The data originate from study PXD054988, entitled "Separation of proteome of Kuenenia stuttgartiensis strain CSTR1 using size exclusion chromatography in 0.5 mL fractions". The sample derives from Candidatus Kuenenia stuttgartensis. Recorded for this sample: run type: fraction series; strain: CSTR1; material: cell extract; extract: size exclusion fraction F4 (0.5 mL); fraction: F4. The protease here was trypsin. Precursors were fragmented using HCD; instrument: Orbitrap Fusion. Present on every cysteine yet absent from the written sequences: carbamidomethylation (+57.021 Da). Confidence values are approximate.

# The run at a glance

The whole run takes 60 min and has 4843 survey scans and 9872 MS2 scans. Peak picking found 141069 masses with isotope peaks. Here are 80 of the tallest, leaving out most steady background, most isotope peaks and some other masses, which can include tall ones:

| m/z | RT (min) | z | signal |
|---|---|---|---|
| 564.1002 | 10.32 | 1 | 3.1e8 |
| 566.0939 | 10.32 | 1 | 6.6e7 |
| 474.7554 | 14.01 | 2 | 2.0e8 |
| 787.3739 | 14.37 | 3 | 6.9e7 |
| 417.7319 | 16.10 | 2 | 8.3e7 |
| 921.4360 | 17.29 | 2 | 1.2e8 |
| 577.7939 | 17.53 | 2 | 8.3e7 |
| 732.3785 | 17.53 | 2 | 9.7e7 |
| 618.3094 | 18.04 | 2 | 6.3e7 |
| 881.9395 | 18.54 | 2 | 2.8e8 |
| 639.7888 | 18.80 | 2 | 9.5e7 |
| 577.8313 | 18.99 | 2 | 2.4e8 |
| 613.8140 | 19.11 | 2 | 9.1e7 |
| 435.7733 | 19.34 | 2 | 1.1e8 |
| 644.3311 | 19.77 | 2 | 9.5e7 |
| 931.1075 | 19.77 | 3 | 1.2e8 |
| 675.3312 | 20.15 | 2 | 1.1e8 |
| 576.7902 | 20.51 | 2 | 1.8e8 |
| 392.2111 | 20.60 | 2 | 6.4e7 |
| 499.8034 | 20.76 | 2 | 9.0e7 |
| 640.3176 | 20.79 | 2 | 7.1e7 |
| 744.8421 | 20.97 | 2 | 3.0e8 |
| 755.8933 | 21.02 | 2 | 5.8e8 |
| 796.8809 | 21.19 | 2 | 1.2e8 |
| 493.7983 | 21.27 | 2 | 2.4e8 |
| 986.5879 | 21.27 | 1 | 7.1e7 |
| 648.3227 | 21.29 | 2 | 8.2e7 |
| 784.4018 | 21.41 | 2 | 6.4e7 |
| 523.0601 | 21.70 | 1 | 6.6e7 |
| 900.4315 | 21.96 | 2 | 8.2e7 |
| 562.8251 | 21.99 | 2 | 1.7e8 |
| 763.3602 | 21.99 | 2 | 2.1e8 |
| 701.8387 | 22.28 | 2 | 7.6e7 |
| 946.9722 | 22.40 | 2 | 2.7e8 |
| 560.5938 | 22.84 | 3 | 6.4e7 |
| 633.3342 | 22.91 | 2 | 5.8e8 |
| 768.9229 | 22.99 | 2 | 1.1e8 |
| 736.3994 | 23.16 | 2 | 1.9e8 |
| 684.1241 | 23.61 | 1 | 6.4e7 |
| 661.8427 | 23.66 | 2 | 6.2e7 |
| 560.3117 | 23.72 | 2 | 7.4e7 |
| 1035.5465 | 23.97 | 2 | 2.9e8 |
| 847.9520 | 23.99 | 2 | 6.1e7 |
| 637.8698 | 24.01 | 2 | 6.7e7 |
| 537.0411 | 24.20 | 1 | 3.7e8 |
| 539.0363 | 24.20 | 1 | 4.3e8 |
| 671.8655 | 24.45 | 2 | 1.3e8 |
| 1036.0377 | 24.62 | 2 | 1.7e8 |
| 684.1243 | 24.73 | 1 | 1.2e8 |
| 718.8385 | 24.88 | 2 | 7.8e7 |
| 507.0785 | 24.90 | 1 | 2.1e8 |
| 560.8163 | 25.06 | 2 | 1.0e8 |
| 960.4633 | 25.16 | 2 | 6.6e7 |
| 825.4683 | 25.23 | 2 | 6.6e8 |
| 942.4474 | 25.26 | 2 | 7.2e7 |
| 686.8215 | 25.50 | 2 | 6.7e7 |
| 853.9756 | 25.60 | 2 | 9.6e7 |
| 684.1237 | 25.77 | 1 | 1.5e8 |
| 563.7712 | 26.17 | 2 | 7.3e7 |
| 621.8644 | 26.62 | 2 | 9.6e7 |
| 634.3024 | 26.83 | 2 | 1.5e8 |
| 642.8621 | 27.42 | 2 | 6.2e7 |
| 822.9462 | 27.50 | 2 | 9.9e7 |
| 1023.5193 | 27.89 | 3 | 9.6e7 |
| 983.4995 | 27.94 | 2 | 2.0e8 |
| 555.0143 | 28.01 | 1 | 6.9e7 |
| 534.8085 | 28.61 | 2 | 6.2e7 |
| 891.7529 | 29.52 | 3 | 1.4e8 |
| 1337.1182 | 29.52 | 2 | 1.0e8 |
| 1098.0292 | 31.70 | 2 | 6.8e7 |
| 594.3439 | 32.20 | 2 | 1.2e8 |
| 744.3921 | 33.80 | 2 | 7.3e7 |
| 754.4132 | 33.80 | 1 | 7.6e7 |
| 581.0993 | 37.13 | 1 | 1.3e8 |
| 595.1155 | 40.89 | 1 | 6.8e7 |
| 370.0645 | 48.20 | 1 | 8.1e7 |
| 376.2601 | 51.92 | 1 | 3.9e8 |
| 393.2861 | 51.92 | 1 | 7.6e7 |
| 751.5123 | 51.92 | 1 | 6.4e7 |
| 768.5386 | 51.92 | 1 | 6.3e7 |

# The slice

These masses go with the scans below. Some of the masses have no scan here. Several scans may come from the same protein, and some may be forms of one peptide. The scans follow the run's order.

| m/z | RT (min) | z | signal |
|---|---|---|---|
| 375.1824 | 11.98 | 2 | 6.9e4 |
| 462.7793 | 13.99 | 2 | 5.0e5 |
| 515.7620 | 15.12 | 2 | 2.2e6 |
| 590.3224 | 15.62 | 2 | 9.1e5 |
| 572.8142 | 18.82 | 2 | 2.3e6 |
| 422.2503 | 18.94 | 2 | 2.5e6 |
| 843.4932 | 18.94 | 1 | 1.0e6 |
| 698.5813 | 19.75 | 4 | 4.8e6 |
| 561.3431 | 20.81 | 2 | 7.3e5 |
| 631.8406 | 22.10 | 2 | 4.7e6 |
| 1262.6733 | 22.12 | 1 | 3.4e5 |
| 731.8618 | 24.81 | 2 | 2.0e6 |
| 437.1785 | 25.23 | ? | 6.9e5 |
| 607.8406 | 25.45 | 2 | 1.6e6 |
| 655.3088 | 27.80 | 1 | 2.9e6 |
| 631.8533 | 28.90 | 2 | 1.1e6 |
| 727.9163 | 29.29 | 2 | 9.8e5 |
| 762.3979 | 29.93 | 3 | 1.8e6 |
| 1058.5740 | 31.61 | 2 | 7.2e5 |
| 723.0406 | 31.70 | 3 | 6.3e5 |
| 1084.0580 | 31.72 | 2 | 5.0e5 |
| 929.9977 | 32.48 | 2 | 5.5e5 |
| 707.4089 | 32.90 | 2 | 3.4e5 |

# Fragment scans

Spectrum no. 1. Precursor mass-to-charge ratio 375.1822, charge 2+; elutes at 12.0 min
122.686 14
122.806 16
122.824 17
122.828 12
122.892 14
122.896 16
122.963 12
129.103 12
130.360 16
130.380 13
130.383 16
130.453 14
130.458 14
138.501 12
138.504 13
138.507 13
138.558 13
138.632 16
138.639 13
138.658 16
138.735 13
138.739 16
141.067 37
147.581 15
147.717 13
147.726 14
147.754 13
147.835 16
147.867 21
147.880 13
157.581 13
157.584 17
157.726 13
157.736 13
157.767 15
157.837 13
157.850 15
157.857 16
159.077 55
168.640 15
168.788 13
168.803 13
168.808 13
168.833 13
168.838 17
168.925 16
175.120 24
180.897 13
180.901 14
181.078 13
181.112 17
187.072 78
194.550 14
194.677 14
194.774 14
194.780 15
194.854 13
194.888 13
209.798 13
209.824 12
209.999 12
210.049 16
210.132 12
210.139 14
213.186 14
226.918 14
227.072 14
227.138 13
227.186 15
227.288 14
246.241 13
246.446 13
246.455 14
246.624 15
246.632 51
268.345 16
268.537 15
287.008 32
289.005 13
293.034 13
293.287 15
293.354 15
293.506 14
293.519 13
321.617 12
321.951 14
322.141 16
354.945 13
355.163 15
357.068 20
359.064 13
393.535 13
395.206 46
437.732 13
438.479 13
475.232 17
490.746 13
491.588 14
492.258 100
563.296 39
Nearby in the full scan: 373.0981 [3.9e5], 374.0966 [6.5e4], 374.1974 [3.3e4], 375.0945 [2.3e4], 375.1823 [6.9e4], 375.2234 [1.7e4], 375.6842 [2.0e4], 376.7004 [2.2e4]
Interpreted peaks: nothing assigned
Best match: unknown

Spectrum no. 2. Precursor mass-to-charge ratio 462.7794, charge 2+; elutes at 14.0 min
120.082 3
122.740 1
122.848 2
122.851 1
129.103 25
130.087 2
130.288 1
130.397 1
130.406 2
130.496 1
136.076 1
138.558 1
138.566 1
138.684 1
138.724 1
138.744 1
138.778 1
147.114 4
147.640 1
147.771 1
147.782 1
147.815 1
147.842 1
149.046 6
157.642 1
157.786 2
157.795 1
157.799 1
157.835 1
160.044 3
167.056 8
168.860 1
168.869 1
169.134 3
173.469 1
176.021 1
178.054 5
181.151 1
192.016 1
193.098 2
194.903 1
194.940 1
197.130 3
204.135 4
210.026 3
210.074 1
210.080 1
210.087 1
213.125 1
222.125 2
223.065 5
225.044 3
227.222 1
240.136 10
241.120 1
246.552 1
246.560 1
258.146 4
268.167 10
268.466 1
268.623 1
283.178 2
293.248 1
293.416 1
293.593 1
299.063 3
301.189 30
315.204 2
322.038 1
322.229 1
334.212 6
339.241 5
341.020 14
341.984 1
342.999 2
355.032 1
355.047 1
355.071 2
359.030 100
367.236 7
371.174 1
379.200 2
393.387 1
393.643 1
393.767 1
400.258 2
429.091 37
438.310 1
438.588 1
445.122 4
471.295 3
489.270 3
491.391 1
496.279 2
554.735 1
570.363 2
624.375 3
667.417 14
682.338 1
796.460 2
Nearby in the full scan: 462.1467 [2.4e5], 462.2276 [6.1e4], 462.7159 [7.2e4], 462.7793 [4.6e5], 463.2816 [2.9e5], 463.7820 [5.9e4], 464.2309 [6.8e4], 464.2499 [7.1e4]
Interpreted peaks: y1-18 at 129.10, y1-17 at 130.09, y1 at 147.11, y2 at 204.14, b2-18 at 240.14, b2-17 at 241.12, b2 at 258.15, internal PVA at 268.17, y3-18 at 283.18, y3 at 301.19, y7^2 at 334.21, internal PVAV at 367.24, y4 at 400.26, y5 at 471.30, y6 at 570.36, b6 at 624.38, y7 at 667.42, y8 at 796.46
Best match: KEPVAVPGK
Confidence: very high

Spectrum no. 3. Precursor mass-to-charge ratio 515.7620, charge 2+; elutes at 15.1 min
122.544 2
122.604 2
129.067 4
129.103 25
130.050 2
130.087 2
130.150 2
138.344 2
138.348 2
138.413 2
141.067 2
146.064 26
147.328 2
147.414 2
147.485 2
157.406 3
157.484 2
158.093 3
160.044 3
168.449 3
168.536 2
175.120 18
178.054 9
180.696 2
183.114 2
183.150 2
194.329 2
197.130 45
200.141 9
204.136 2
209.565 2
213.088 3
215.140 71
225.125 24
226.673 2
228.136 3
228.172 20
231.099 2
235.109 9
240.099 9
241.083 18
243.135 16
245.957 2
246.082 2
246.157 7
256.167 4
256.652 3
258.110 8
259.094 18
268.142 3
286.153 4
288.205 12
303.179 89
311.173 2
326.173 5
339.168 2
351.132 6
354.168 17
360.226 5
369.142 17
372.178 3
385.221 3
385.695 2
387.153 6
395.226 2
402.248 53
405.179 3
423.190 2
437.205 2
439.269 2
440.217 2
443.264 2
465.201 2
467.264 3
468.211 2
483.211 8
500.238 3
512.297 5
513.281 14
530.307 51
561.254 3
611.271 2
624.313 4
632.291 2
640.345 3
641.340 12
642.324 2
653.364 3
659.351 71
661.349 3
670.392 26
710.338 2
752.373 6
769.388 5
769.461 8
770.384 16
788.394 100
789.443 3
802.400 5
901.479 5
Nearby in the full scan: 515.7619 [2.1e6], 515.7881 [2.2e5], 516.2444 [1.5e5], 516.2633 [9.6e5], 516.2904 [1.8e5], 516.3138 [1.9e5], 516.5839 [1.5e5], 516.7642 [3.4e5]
Interpreted peaks: internal GA at 129.07, y1-17 at 158.09, y1 at 175.12, internal QV-28 at 200.14, a2 at 215.14, b2-18 at 225.13, internal QV at 228.14, internal EE-28 at 231.10, internal EQ-18 at 240.10, internal EE-18 at 241.08, b2 at 243.14, y2 at 246.16, internal EQ at 258.11, internal EE at 259.09, y3-17 at 286.15, y3 at 303.18, b3-18 at 354.17, internal EEQ-18 at 369.14, b3 at 372.18, y4-17 at 385.22, y7-18^2 at 385.70, internal EEQ at 387.15, y4 at 402.25, b4-18 at 483.21, internal LEEQ at 500.24, y5-17 at 513.28, y5 at 530.31, b5-18 at 611.27, y6-18 at 641.34, y6-17 at 642.32, y6 at 659.35, b6-18 at 710.34, y7-18 at 770.38, y7 at 788.39, y8 at 901.48
Best match: ELEEQVGAR
Confidence: very high

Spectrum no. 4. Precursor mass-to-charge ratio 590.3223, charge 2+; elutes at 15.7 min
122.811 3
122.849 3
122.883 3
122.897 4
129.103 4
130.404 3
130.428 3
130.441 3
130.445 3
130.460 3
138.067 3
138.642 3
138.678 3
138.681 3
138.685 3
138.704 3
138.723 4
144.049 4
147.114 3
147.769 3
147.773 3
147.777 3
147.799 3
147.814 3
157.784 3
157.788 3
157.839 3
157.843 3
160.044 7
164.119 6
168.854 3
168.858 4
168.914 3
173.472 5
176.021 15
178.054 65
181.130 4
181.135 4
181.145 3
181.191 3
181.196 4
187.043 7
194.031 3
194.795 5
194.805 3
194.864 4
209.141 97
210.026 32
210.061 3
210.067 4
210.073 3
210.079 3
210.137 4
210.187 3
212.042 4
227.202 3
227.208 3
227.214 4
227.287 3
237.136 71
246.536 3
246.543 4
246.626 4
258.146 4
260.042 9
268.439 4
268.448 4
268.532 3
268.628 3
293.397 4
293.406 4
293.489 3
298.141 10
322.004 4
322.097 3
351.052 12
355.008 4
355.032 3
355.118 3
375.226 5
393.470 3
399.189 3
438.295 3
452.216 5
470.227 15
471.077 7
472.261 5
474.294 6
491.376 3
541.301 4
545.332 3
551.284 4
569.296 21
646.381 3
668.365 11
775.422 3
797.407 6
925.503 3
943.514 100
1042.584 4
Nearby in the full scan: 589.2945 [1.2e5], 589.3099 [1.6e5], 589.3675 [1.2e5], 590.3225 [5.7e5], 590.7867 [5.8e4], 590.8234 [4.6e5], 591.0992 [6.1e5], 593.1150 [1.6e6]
Interpreted peaks: y1-18 at 129.10, y1 at 147.11, a2 at 209.14, b2 at 237.14, y2-18 at 258.15, internal PAE at 298.14, y3 at 375.23, internal PAET at 399.19, internal PAETA at 470.23, y9^2 at 472.26, y4 at 474.29, y5 at 545.33, internal PAETAV at 569.30, y6 at 646.38, y7 at 775.42, y9-18 at 925.50, y9 at 943.51, y10 at 1042.58
Best match: HVPAETAVVEK
Confidence: very high

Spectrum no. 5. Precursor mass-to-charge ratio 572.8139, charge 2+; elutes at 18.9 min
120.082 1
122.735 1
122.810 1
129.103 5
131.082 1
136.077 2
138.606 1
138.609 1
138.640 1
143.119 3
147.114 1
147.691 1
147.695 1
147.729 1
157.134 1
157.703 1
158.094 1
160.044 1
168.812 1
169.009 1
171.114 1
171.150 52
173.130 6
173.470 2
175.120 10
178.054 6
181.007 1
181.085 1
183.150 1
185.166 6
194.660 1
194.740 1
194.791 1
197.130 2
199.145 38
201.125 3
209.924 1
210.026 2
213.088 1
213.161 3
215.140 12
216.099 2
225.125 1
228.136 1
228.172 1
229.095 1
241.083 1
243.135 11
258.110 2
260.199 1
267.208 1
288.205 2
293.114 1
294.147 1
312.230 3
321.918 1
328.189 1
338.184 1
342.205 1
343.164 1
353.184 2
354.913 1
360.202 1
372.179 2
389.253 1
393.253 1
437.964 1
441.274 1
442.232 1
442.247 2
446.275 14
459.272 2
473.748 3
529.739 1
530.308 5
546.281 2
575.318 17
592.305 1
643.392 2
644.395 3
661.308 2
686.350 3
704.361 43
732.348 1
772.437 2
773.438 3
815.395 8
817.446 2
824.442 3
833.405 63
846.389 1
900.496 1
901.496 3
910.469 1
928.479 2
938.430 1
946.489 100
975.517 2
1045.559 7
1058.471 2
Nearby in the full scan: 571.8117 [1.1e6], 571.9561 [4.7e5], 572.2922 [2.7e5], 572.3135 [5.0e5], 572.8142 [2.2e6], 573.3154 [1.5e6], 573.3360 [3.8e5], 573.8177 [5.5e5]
Interpreted peaks: y1-17 at 158.09, a2 at 171.15, y1 at 175.12, internal VI-28 at 185.17, internal TI-18 at 197.13, b2 at 199.15, internal VI at 213.16, internal TI at 215.14, y2 at 288.21, b3 at 312.23, internal VIE at 342.21, internal IEE at 372.18, y3 at 389.25, b4 at 441.27, y4 at 446.28, y8^2 at 473.75, y5 at 575.32, y6-18 at 686.35, y6 at 704.36, y7-18 at 815.40, y7 at 833.41, y8-18 at 928.48, y8 at 946.49, y9 at 1045.56
Best match: VVIEEEGTIR
Confidence: very high
Probable second peptide in the scan: EIQEIAVNAR (2+, m/z 571.81): b2 at 243.14, y3 at 360.20, y4 at 459.27, y5 at 530.31, y6 at 643.39, y7 at 772.44, y8 at 900.50

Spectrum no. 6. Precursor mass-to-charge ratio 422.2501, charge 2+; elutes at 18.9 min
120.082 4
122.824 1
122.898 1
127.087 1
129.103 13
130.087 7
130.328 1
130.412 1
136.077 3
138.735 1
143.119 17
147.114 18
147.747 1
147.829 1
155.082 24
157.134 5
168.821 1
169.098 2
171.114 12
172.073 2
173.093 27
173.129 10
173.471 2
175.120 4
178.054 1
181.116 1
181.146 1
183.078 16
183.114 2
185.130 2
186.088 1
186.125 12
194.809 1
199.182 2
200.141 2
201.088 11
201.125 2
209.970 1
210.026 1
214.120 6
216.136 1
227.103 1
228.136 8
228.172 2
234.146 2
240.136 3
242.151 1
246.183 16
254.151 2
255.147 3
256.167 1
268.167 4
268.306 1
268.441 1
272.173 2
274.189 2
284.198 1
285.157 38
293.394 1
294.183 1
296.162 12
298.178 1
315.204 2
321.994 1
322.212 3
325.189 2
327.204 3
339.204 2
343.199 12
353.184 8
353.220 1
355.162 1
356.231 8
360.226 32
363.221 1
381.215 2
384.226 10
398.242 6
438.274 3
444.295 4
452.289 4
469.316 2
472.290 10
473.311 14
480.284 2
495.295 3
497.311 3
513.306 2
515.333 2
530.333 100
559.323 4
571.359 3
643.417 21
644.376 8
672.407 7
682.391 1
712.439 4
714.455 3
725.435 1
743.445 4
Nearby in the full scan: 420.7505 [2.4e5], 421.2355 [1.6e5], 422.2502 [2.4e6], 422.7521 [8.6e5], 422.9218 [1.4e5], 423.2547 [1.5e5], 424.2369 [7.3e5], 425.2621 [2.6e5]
Interpreted peaks: y1-18 at 129.10, y1-17 at 130.09, internal LG-28 at 143.12, y1 at 147.11, internal AL-28 at 157.13, internal LG at 171.11, a2 at 173.09, b2-18 at 183.08, internal AL at 185.13, internal NV-28 at 186.13, internal IN-28 at 200.14, b2 at 201.09, internal NV at 214.12, internal IN at 228.14, y2-18 at 228.17, internal ALG at 242.15, y2 at 246.18, internal LGI at 284.20, internal GIN at 285.16, b3-18 at 296.16, y6^2 at 322.21, internal INV at 327.20, y3-17 at 343.20, b4-18 at 353.18, y3 at 360.23, internal GINV at 384.23, internal LGIN at 398.24, y4 at 473.31, y5-17 at 513.31, y5 at 530.33, y6 at 643.42, y7 at 714.46
Best match: EALGINVK
Confidence: very high

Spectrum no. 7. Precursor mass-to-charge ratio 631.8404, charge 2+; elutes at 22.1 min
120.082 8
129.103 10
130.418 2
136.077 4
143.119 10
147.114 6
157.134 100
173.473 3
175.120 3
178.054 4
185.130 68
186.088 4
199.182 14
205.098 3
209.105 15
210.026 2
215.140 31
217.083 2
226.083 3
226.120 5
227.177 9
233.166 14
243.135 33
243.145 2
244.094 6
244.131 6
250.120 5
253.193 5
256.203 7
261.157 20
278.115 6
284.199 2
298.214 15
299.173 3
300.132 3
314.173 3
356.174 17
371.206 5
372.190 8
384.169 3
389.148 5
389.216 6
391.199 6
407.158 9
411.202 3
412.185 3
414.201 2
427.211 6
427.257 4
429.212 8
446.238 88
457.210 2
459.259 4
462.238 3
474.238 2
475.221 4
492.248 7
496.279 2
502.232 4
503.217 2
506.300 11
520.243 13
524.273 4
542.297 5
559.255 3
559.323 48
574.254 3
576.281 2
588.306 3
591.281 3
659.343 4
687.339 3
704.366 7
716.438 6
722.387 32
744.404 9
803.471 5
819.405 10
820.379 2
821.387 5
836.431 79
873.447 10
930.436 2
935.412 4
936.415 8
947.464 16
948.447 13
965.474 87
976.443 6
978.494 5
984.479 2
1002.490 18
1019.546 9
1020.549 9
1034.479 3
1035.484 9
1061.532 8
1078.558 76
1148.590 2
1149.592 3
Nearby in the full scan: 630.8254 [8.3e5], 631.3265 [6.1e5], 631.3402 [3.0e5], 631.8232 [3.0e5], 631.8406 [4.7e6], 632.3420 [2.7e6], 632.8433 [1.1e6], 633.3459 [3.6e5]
Interpreted peaks: y1-18 at 129.10, Y immonium at 136.08, y1 at 147.11, a2 at 157.13, b2 at 185.13, internal GQ at 186.09, internal II-28 at 199.18, internal IE-28 at 215.14, internal EN-18 at 226.08, internal II at 227.18, internal IE at 243.14, y2-18 at 243.15, internal EN at 244.09, y2-17 at 244.13, internal NY-28 at 250.12, y2 at 261.16, internal NY at 278.12, b3 at 298.21, internal IGQ at 299.17, internal GQN at 300.13, y3-18 at 371.21, y3-17 at 372.19, internal ENY-18 at 389.15, y3 at 389.22, internal NYI at 391.20, internal ENY at 407.16, b4 at 427.26, y4-17 at 429.21, y4 at 446.24, internal YIGQ at 462.24, y8-18^2 at 474.24, internal IENY at 520.24, b5-17 at 524.27, y5-17 at 542.30, y5 at 559.32, b6-17 at 687.34, b6 at 704.37, y6 at 722.39, y7-17 at 819.41, y7 at 836.43, y8-18 at 947.46, y8-17 at 948.45, y8 at 965.47, y9-17 at 1061.53, y9 at 1078.56
Best match: AIIENYIGQNK
Confidence: very high

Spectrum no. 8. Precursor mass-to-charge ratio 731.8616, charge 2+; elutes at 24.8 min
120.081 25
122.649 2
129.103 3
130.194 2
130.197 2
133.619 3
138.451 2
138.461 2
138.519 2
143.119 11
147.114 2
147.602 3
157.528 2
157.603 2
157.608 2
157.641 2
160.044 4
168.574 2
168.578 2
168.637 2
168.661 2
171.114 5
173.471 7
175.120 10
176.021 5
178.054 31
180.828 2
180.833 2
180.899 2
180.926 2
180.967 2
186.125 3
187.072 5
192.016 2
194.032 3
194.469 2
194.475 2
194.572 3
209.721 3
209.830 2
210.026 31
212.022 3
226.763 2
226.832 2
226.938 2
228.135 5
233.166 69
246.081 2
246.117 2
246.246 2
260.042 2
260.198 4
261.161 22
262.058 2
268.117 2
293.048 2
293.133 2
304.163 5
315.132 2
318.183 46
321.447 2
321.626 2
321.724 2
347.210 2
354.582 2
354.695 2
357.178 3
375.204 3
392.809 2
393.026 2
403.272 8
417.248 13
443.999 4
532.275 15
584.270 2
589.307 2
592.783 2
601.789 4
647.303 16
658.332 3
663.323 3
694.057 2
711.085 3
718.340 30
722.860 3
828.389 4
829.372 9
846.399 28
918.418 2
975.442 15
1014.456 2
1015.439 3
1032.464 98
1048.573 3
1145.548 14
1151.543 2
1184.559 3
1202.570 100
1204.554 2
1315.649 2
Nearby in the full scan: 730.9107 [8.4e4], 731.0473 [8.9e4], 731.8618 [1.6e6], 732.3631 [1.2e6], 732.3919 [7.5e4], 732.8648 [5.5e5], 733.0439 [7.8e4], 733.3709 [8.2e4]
Interpreted peaks: F immonium at 120.08, internal IG-28 at 143.12, internal IG at 171.11, y1 at 175.12, internal GE at 187.07, internal GLG at 228.14, a2 at 233.17, b2 at 261.16, y2 at 304.16, internal GEQ at 315.13, b3 at 318.18, internal GLGE at 357.18, y3 at 417.25, y4 at 532.28, y11-18^2 at 592.78, y11^2 at 601.79, y5 at 647.30, y12^2 at 658.33, y6 at 718.34, parent-18^2 at 722.86, y7-18 at 828.39, y7-17 at 829.37, y7 at 846.40, y8 at 975.44, y9-18 at 1014.46, y9-17 at 1015.44, y9 at 1032.46, y10 at 1145.55, y11-18 at 1184.56, y11 at 1202.57, y12 at 1315.65
Best match: FIGLGEQADDIER
Confidence: very high

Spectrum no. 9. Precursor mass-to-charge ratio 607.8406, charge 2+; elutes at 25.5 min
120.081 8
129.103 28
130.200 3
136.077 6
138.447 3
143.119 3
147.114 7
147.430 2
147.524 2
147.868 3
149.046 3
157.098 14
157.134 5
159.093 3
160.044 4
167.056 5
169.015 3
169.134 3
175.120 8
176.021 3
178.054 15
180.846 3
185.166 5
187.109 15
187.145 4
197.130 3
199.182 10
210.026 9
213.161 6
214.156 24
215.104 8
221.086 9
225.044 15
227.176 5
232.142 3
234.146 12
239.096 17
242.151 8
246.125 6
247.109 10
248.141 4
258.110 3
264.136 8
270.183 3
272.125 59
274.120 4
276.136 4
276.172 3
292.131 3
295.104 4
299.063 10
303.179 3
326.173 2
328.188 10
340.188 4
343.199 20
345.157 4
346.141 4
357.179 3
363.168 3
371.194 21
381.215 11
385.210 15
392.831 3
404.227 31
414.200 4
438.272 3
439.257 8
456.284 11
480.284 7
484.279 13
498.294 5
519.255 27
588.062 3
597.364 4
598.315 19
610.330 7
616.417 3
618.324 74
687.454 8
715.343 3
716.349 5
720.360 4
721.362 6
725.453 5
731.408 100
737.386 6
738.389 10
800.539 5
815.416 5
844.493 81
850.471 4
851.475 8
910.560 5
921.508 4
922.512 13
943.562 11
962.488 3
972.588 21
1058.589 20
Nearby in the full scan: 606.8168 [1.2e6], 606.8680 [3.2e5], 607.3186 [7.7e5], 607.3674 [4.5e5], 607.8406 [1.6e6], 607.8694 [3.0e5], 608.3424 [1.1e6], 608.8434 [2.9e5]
Interpreted peaks: a2 at 129.10, b2 at 157.10, y1 at 175.12, internal VL-28 at 185.17, internal VD-28 at 187.11, internal LI-28 at 199.18, internal VL at 213.16, internal VD at 215.10, internal LI at 227.18, y2 at 232.14, b3 at 272.13, y3 at 303.18, internal DVL at 328.19, a4 at 343.20, b4 at 371.19, y4 at 404.23, a5 at 456.28, b5 at 484.28, y5 at 519.26, b6 at 597.36, y6 at 618.32, y7 at 731.41, y8 at 844.49, y9 at 943.56, y10 at 1058.59
Best match: GVDVLIVDTAGR
Confidence: very high
Probable second peptide in the scan: QYALQEVFSK (2+, m/z 606.82): y1 at 147.11, y2 at 234.15, b2 at 292.13, b3 at 363.17, y3 at 381.22, y4 at 480.28, y6 at 737.39, y7 at 850.47, y8 at 921.51

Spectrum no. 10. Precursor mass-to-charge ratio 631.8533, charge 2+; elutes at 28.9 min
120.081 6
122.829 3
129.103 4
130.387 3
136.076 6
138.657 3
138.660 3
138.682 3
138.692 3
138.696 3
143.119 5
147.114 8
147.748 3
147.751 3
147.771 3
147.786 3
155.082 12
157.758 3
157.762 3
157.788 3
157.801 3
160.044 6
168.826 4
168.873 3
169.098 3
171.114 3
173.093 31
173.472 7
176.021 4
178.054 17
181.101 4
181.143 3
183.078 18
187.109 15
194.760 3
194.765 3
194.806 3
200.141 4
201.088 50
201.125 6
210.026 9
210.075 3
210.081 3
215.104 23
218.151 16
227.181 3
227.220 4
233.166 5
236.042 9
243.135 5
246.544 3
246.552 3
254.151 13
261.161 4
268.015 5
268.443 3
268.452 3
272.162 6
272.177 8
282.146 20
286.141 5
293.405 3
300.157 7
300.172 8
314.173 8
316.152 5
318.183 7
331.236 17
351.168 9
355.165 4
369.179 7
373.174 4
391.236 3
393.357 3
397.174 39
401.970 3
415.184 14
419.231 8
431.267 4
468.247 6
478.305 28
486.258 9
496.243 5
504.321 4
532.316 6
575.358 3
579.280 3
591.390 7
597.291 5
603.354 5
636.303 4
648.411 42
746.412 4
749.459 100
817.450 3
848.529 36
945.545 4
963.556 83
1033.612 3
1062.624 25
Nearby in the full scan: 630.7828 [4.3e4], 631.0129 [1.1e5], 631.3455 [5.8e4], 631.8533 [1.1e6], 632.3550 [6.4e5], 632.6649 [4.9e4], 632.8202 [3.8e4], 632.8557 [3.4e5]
Interpreted peaks: F immonium at 120.08, y1-18 at 129.10, internal AV-28 at 143.12, y1 at 147.11, internal AV at 171.11, a2 at 173.09, b2-18 at 183.08, internal VD-28 at 187.11, y2-18 at 200.14, b2 at 201.09, y2-17 at 201.13, internal VD at 215.10, y2 at 218.15, internal IF-28 at 233.17, internal IF at 261.16, a3 at 272.16, b3-18 at 282.15, internal AVD at 286.14, b3 at 300.16, internal VDV at 314.17, internal DVT at 316.15, internal GIF at 318.18, y3 at 331.24, internal DVTG at 373.17, b4-18 at 397.17, b4 at 415.18, internal TGIF at 419.23, internal GIFL at 431.27, y4 at 478.31, b5-18 at 496.24, y5 at 591.39, b6-18 at 597.29, y6 at 648.41, y7 at 749.46, y8 at 848.53, y9-18 at 945.55, y9 at 963.56, y10 at 1062.62
Best match: EAVDVTGIFLAK
Confidence: very high

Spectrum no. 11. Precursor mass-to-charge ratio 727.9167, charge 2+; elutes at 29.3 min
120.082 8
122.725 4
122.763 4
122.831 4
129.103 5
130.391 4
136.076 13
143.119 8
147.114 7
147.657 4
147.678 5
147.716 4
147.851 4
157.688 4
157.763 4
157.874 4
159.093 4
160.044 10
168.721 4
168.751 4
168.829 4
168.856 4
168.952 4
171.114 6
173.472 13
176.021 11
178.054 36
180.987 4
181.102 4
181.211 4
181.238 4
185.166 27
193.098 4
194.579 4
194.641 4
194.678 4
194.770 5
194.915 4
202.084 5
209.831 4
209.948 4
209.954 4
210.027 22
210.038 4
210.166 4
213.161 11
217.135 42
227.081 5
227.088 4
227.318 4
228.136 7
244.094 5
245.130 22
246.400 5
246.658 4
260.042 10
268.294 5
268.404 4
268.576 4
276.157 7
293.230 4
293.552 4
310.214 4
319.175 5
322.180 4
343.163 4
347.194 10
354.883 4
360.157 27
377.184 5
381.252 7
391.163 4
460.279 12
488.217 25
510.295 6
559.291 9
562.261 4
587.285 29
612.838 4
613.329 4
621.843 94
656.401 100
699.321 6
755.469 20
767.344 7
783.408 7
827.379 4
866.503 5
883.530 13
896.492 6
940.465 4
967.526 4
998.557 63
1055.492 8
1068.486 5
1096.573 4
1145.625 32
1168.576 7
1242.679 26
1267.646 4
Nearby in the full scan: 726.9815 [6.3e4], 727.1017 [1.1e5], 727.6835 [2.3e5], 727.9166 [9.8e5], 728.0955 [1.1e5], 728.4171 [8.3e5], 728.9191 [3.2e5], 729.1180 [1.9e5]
Interpreted peaks: F immonium at 120.08, y1-18 at 129.10, y1 at 147.11, a2 at 185.17, b2 at 213.16, internal PF-28 at 217.14, internal QV at 228.14, internal DQ at 244.09, internal PF at 245.13, y2 at 276.16, b3 at 310.21, internal DQV at 343.16, y3 at 347.19, internal PFD at 360.16, internal PVLA at 381.25, internal FDQ at 391.16, y4 at 460.28, internal PFDQ at 488.22, internal PVLAE at 510.30, internal PFDQV at 587.29, y11-18^2 at 612.84, y11-17^2 at 613.33, y11^2 at 621.84, y6 at 656.40, y7 at 755.47, y8-17 at 866.50, y8 at 883.53, b8 at 896.49, y9 at 998.56, y10 at 1145.63, y11 at 1242.68
Best match: LVPFDQVPVLAEK
Confidence: very high

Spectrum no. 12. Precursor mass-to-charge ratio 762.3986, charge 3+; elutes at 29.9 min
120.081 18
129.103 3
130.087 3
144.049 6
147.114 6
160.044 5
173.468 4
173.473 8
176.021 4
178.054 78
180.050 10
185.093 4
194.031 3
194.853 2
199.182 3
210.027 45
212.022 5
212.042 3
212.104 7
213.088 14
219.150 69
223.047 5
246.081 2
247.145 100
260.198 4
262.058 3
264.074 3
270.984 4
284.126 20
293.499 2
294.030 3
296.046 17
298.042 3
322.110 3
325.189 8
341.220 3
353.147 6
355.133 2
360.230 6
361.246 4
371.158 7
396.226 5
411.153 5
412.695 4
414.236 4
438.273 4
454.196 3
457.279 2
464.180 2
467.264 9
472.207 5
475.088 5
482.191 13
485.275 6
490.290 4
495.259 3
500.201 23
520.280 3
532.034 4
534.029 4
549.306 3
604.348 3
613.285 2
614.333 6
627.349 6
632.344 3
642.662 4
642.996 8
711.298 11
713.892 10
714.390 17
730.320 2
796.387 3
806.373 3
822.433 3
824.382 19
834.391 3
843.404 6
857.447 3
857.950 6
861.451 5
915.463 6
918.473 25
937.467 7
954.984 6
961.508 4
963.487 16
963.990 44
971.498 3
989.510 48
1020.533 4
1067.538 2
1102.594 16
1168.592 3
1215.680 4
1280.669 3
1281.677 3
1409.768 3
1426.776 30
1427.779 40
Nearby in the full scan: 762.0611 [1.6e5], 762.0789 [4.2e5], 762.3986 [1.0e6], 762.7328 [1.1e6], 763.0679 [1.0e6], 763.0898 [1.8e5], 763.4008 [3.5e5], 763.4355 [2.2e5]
Interpreted peaks: F immonium at 120.08, y1-18 at 129.10, y1-17 at 130.09, y1 at 147.11, internal PD-28 at 185.09, internal PN at 212.10, internal PD at 213.09, a2 at 219.15, b2 at 247.15, y2 at 260.20, internal PDA at 284.13, internal PNL at 325.19, internal NLI at 341.22, b3 at 360.23, y3 at 361.25, internal PDAS at 371.16, internal PNLI at 438.27, b4 at 457.28, y4 at 490.29, y9^2 at 495.26, internal PDASE at 500.20, y5 at 627.35, y18^3 at 642.66, y18^3 13C at 643.00, y13^2 at 713.89, y13^2 13C at 714.39, y16^2 at 857.45, y16^2 13C at 857.95, y7 at 861.45, y8 at 918.47, y18-17^2 at 954.98, y18^2 at 963.49, y9-18 at 971.50, y9 at 989.51, y10 at 1102.59, y11 at 1215.68, y13 at 1426.78, y13 13C at 1427.78
Best match: VFIPDASEPNLIAGFSHETIK
Confidence: very high

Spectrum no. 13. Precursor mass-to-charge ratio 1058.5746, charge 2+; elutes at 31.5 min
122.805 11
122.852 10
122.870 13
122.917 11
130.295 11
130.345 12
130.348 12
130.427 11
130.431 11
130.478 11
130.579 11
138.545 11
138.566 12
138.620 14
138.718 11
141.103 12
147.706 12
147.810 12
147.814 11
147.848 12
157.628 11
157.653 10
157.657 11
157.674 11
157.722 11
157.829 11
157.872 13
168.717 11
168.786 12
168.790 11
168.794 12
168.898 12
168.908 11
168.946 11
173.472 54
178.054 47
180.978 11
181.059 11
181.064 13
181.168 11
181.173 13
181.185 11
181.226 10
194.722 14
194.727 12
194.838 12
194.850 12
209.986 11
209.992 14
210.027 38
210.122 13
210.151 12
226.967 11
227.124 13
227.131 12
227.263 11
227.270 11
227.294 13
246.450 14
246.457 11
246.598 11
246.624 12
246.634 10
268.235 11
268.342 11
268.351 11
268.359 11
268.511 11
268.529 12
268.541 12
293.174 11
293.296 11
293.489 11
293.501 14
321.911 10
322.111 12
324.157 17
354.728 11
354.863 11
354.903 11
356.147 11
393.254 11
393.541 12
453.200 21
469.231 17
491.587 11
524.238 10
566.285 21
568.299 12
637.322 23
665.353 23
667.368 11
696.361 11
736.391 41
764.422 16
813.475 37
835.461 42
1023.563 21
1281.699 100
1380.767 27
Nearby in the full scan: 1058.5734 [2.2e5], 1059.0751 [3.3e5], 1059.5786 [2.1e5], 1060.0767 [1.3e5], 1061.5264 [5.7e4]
Interpreted peaks: a2 at 141.10, b5 at 524.24, b6 at 637.32, b7 at 736.39, y7 at 813.48, b8 at 835.46, y11 at 1281.70, y12 at 1380.77
Best match: APPEELVVPEEIPVVEEIK
Confidence: high

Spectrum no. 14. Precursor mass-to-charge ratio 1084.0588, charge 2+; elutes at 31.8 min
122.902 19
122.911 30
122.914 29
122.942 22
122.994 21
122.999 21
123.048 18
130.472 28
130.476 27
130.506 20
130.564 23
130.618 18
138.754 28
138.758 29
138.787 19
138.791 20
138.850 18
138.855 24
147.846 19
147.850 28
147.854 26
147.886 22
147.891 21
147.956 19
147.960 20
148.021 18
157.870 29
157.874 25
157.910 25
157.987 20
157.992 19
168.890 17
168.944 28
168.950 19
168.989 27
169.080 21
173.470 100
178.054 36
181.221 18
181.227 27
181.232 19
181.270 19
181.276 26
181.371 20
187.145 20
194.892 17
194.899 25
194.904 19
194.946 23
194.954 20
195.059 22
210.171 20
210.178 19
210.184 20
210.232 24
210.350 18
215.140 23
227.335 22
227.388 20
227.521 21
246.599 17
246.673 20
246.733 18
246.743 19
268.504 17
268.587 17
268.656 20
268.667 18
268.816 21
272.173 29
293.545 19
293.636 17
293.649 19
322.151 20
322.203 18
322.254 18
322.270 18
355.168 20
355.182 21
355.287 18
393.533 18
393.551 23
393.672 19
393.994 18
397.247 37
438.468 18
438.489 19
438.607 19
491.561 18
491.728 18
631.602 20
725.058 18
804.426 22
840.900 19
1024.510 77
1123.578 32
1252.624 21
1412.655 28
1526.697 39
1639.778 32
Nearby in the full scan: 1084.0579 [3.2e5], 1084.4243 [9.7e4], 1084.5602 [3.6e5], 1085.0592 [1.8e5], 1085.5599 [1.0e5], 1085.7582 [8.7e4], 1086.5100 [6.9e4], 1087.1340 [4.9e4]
Interpreted peaks: a2 at 187.15, b2 at 215.14, y2 at 272.17, b4-18 at 397.25, y8 at 804.43, y10 at 1024.51, y11 at 1123.58, y12 at 1252.62, y13 at 1412.66, y14 at 1526.70, y15 at 1639.78
Best match: TIISLLNCEVGYTSSSGLPR
Confidence: high

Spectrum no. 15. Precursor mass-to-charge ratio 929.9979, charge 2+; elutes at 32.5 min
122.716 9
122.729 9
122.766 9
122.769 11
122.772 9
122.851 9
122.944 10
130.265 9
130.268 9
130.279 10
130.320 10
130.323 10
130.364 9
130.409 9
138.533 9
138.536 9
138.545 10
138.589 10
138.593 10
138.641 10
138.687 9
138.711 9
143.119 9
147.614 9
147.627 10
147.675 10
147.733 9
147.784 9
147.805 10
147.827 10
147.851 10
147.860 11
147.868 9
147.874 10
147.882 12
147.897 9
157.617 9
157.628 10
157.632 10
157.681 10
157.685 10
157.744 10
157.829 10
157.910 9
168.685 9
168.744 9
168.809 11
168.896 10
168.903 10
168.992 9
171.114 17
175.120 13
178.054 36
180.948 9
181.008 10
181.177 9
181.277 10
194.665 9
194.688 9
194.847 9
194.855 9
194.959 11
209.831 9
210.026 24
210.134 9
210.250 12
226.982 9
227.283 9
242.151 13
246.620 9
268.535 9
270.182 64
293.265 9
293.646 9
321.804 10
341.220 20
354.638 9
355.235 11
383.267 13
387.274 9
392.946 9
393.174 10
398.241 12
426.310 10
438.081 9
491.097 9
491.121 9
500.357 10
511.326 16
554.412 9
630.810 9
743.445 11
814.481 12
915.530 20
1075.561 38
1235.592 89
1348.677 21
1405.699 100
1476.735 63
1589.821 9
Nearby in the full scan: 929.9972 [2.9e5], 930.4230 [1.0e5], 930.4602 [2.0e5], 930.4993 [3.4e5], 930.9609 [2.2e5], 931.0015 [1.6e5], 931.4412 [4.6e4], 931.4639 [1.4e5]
Interpreted peaks: a2 at 143.12, b2 at 171.11, y1 at 175.12, internal IAG at 242.15, b3 at 270.18, internal VIAG at 341.22, internal IAGL at 355.24, b4 at 383.27, y3 at 387.27, y4 at 500.36, b6 at 511.33, y6 at 743.45, y7 at 814.48, y8 at 915.53, y9 at 1075.56, y10 at 1235.59, y11 at 1348.68, y12 at 1405.70, y13 at 1476.74, y14 at 1589.82
Best match: GIVIAGLCCTANELLVR
Confidence: very high

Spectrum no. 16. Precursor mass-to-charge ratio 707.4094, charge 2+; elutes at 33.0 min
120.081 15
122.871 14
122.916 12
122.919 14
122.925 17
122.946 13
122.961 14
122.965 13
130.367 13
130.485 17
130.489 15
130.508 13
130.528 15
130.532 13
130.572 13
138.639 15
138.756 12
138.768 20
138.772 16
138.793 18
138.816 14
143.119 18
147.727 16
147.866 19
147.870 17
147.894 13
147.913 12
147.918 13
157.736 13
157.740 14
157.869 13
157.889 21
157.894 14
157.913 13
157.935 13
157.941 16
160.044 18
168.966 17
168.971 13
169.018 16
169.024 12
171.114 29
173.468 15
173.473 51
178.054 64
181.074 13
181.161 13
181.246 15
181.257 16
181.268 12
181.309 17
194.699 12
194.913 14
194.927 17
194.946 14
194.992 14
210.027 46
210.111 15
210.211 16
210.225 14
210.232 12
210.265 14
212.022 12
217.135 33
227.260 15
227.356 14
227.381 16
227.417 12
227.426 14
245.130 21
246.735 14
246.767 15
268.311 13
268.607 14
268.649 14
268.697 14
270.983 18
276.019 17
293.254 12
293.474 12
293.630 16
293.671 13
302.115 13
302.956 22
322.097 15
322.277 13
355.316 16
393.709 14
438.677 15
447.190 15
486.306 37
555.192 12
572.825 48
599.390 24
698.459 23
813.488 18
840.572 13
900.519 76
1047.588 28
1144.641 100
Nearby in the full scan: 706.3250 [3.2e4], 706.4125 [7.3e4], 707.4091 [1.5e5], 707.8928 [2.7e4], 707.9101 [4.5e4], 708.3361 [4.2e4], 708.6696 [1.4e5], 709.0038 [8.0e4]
Interpreted peaks: nothing assigned
Best match: no confident match

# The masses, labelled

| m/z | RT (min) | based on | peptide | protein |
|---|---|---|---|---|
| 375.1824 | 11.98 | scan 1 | unknown | - |
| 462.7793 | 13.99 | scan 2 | KEPVAVPGK | ftsY |
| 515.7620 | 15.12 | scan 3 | ELEEQVGAR | acsA |
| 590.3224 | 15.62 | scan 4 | HVPAETAVVEK | ftsY |
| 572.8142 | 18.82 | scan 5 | VVIEEEGTIR | ftsY |
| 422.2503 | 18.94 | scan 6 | EALGINVK | acsA |
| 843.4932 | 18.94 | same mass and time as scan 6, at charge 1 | EALGINVK | acsA |
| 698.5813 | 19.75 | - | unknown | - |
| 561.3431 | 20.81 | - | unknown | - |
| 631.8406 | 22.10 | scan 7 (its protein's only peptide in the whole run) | AIIENYIGQNK | Putative membrane protein (Q1Q682) (rests on one peptide) |
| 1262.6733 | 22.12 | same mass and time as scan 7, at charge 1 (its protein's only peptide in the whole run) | AIIENYIGQNK | Putative membrane protein (Q1Q682) (rests on one peptide) |
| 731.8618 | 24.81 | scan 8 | FIGLGEQADDIER | ftsY |
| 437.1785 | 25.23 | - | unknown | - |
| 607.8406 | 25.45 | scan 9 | GVDVLIVDTAGR | ftsY |
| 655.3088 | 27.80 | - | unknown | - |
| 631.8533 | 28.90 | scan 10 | EAVDVTGIFLAK | ftsY |
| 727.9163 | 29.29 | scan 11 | LVPFDQVPVLAEK | ftsY |
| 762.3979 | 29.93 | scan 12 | VFIPDASEPNLIAGFSHETIK | acsA |
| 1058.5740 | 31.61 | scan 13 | APPEELVVPEEIPVVEEIK | ftsY |
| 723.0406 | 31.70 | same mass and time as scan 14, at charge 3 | TIISLLNCEVGYTSSSGLPR | Putative aspartate transaminase (A0A6G7GXV2) |
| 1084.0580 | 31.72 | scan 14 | TIISLLNCEVGYTSSSGLPR | Putative aspartate transaminase (A0A6G7GXV2) |
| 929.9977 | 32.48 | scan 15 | GIVIAGLCCTANELLVR | acsA |
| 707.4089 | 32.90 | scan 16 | unknown | - |

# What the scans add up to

- Scans 2, 4, 5, 8, 9, 10, 11 and 13: 8 peptides of Signal recognition particle receptor FtsY (ftsY, Q1PUX2, Kuenenia stuttgartiensis). These scans cover residues 35-57, 63-73, 92-110, 117-125, 303-314, 364-375 and 398-410 of its 423 residues.
- Scans 3, 6, 12 and 15: 4 peptides of Carbon monoxide dehydrogenase (acsA, Q1PYY8, Kuenenia stuttgartiensis). These scans cover residues 285-301, 392-412, 591-599 and 622-629 of its 653 residues.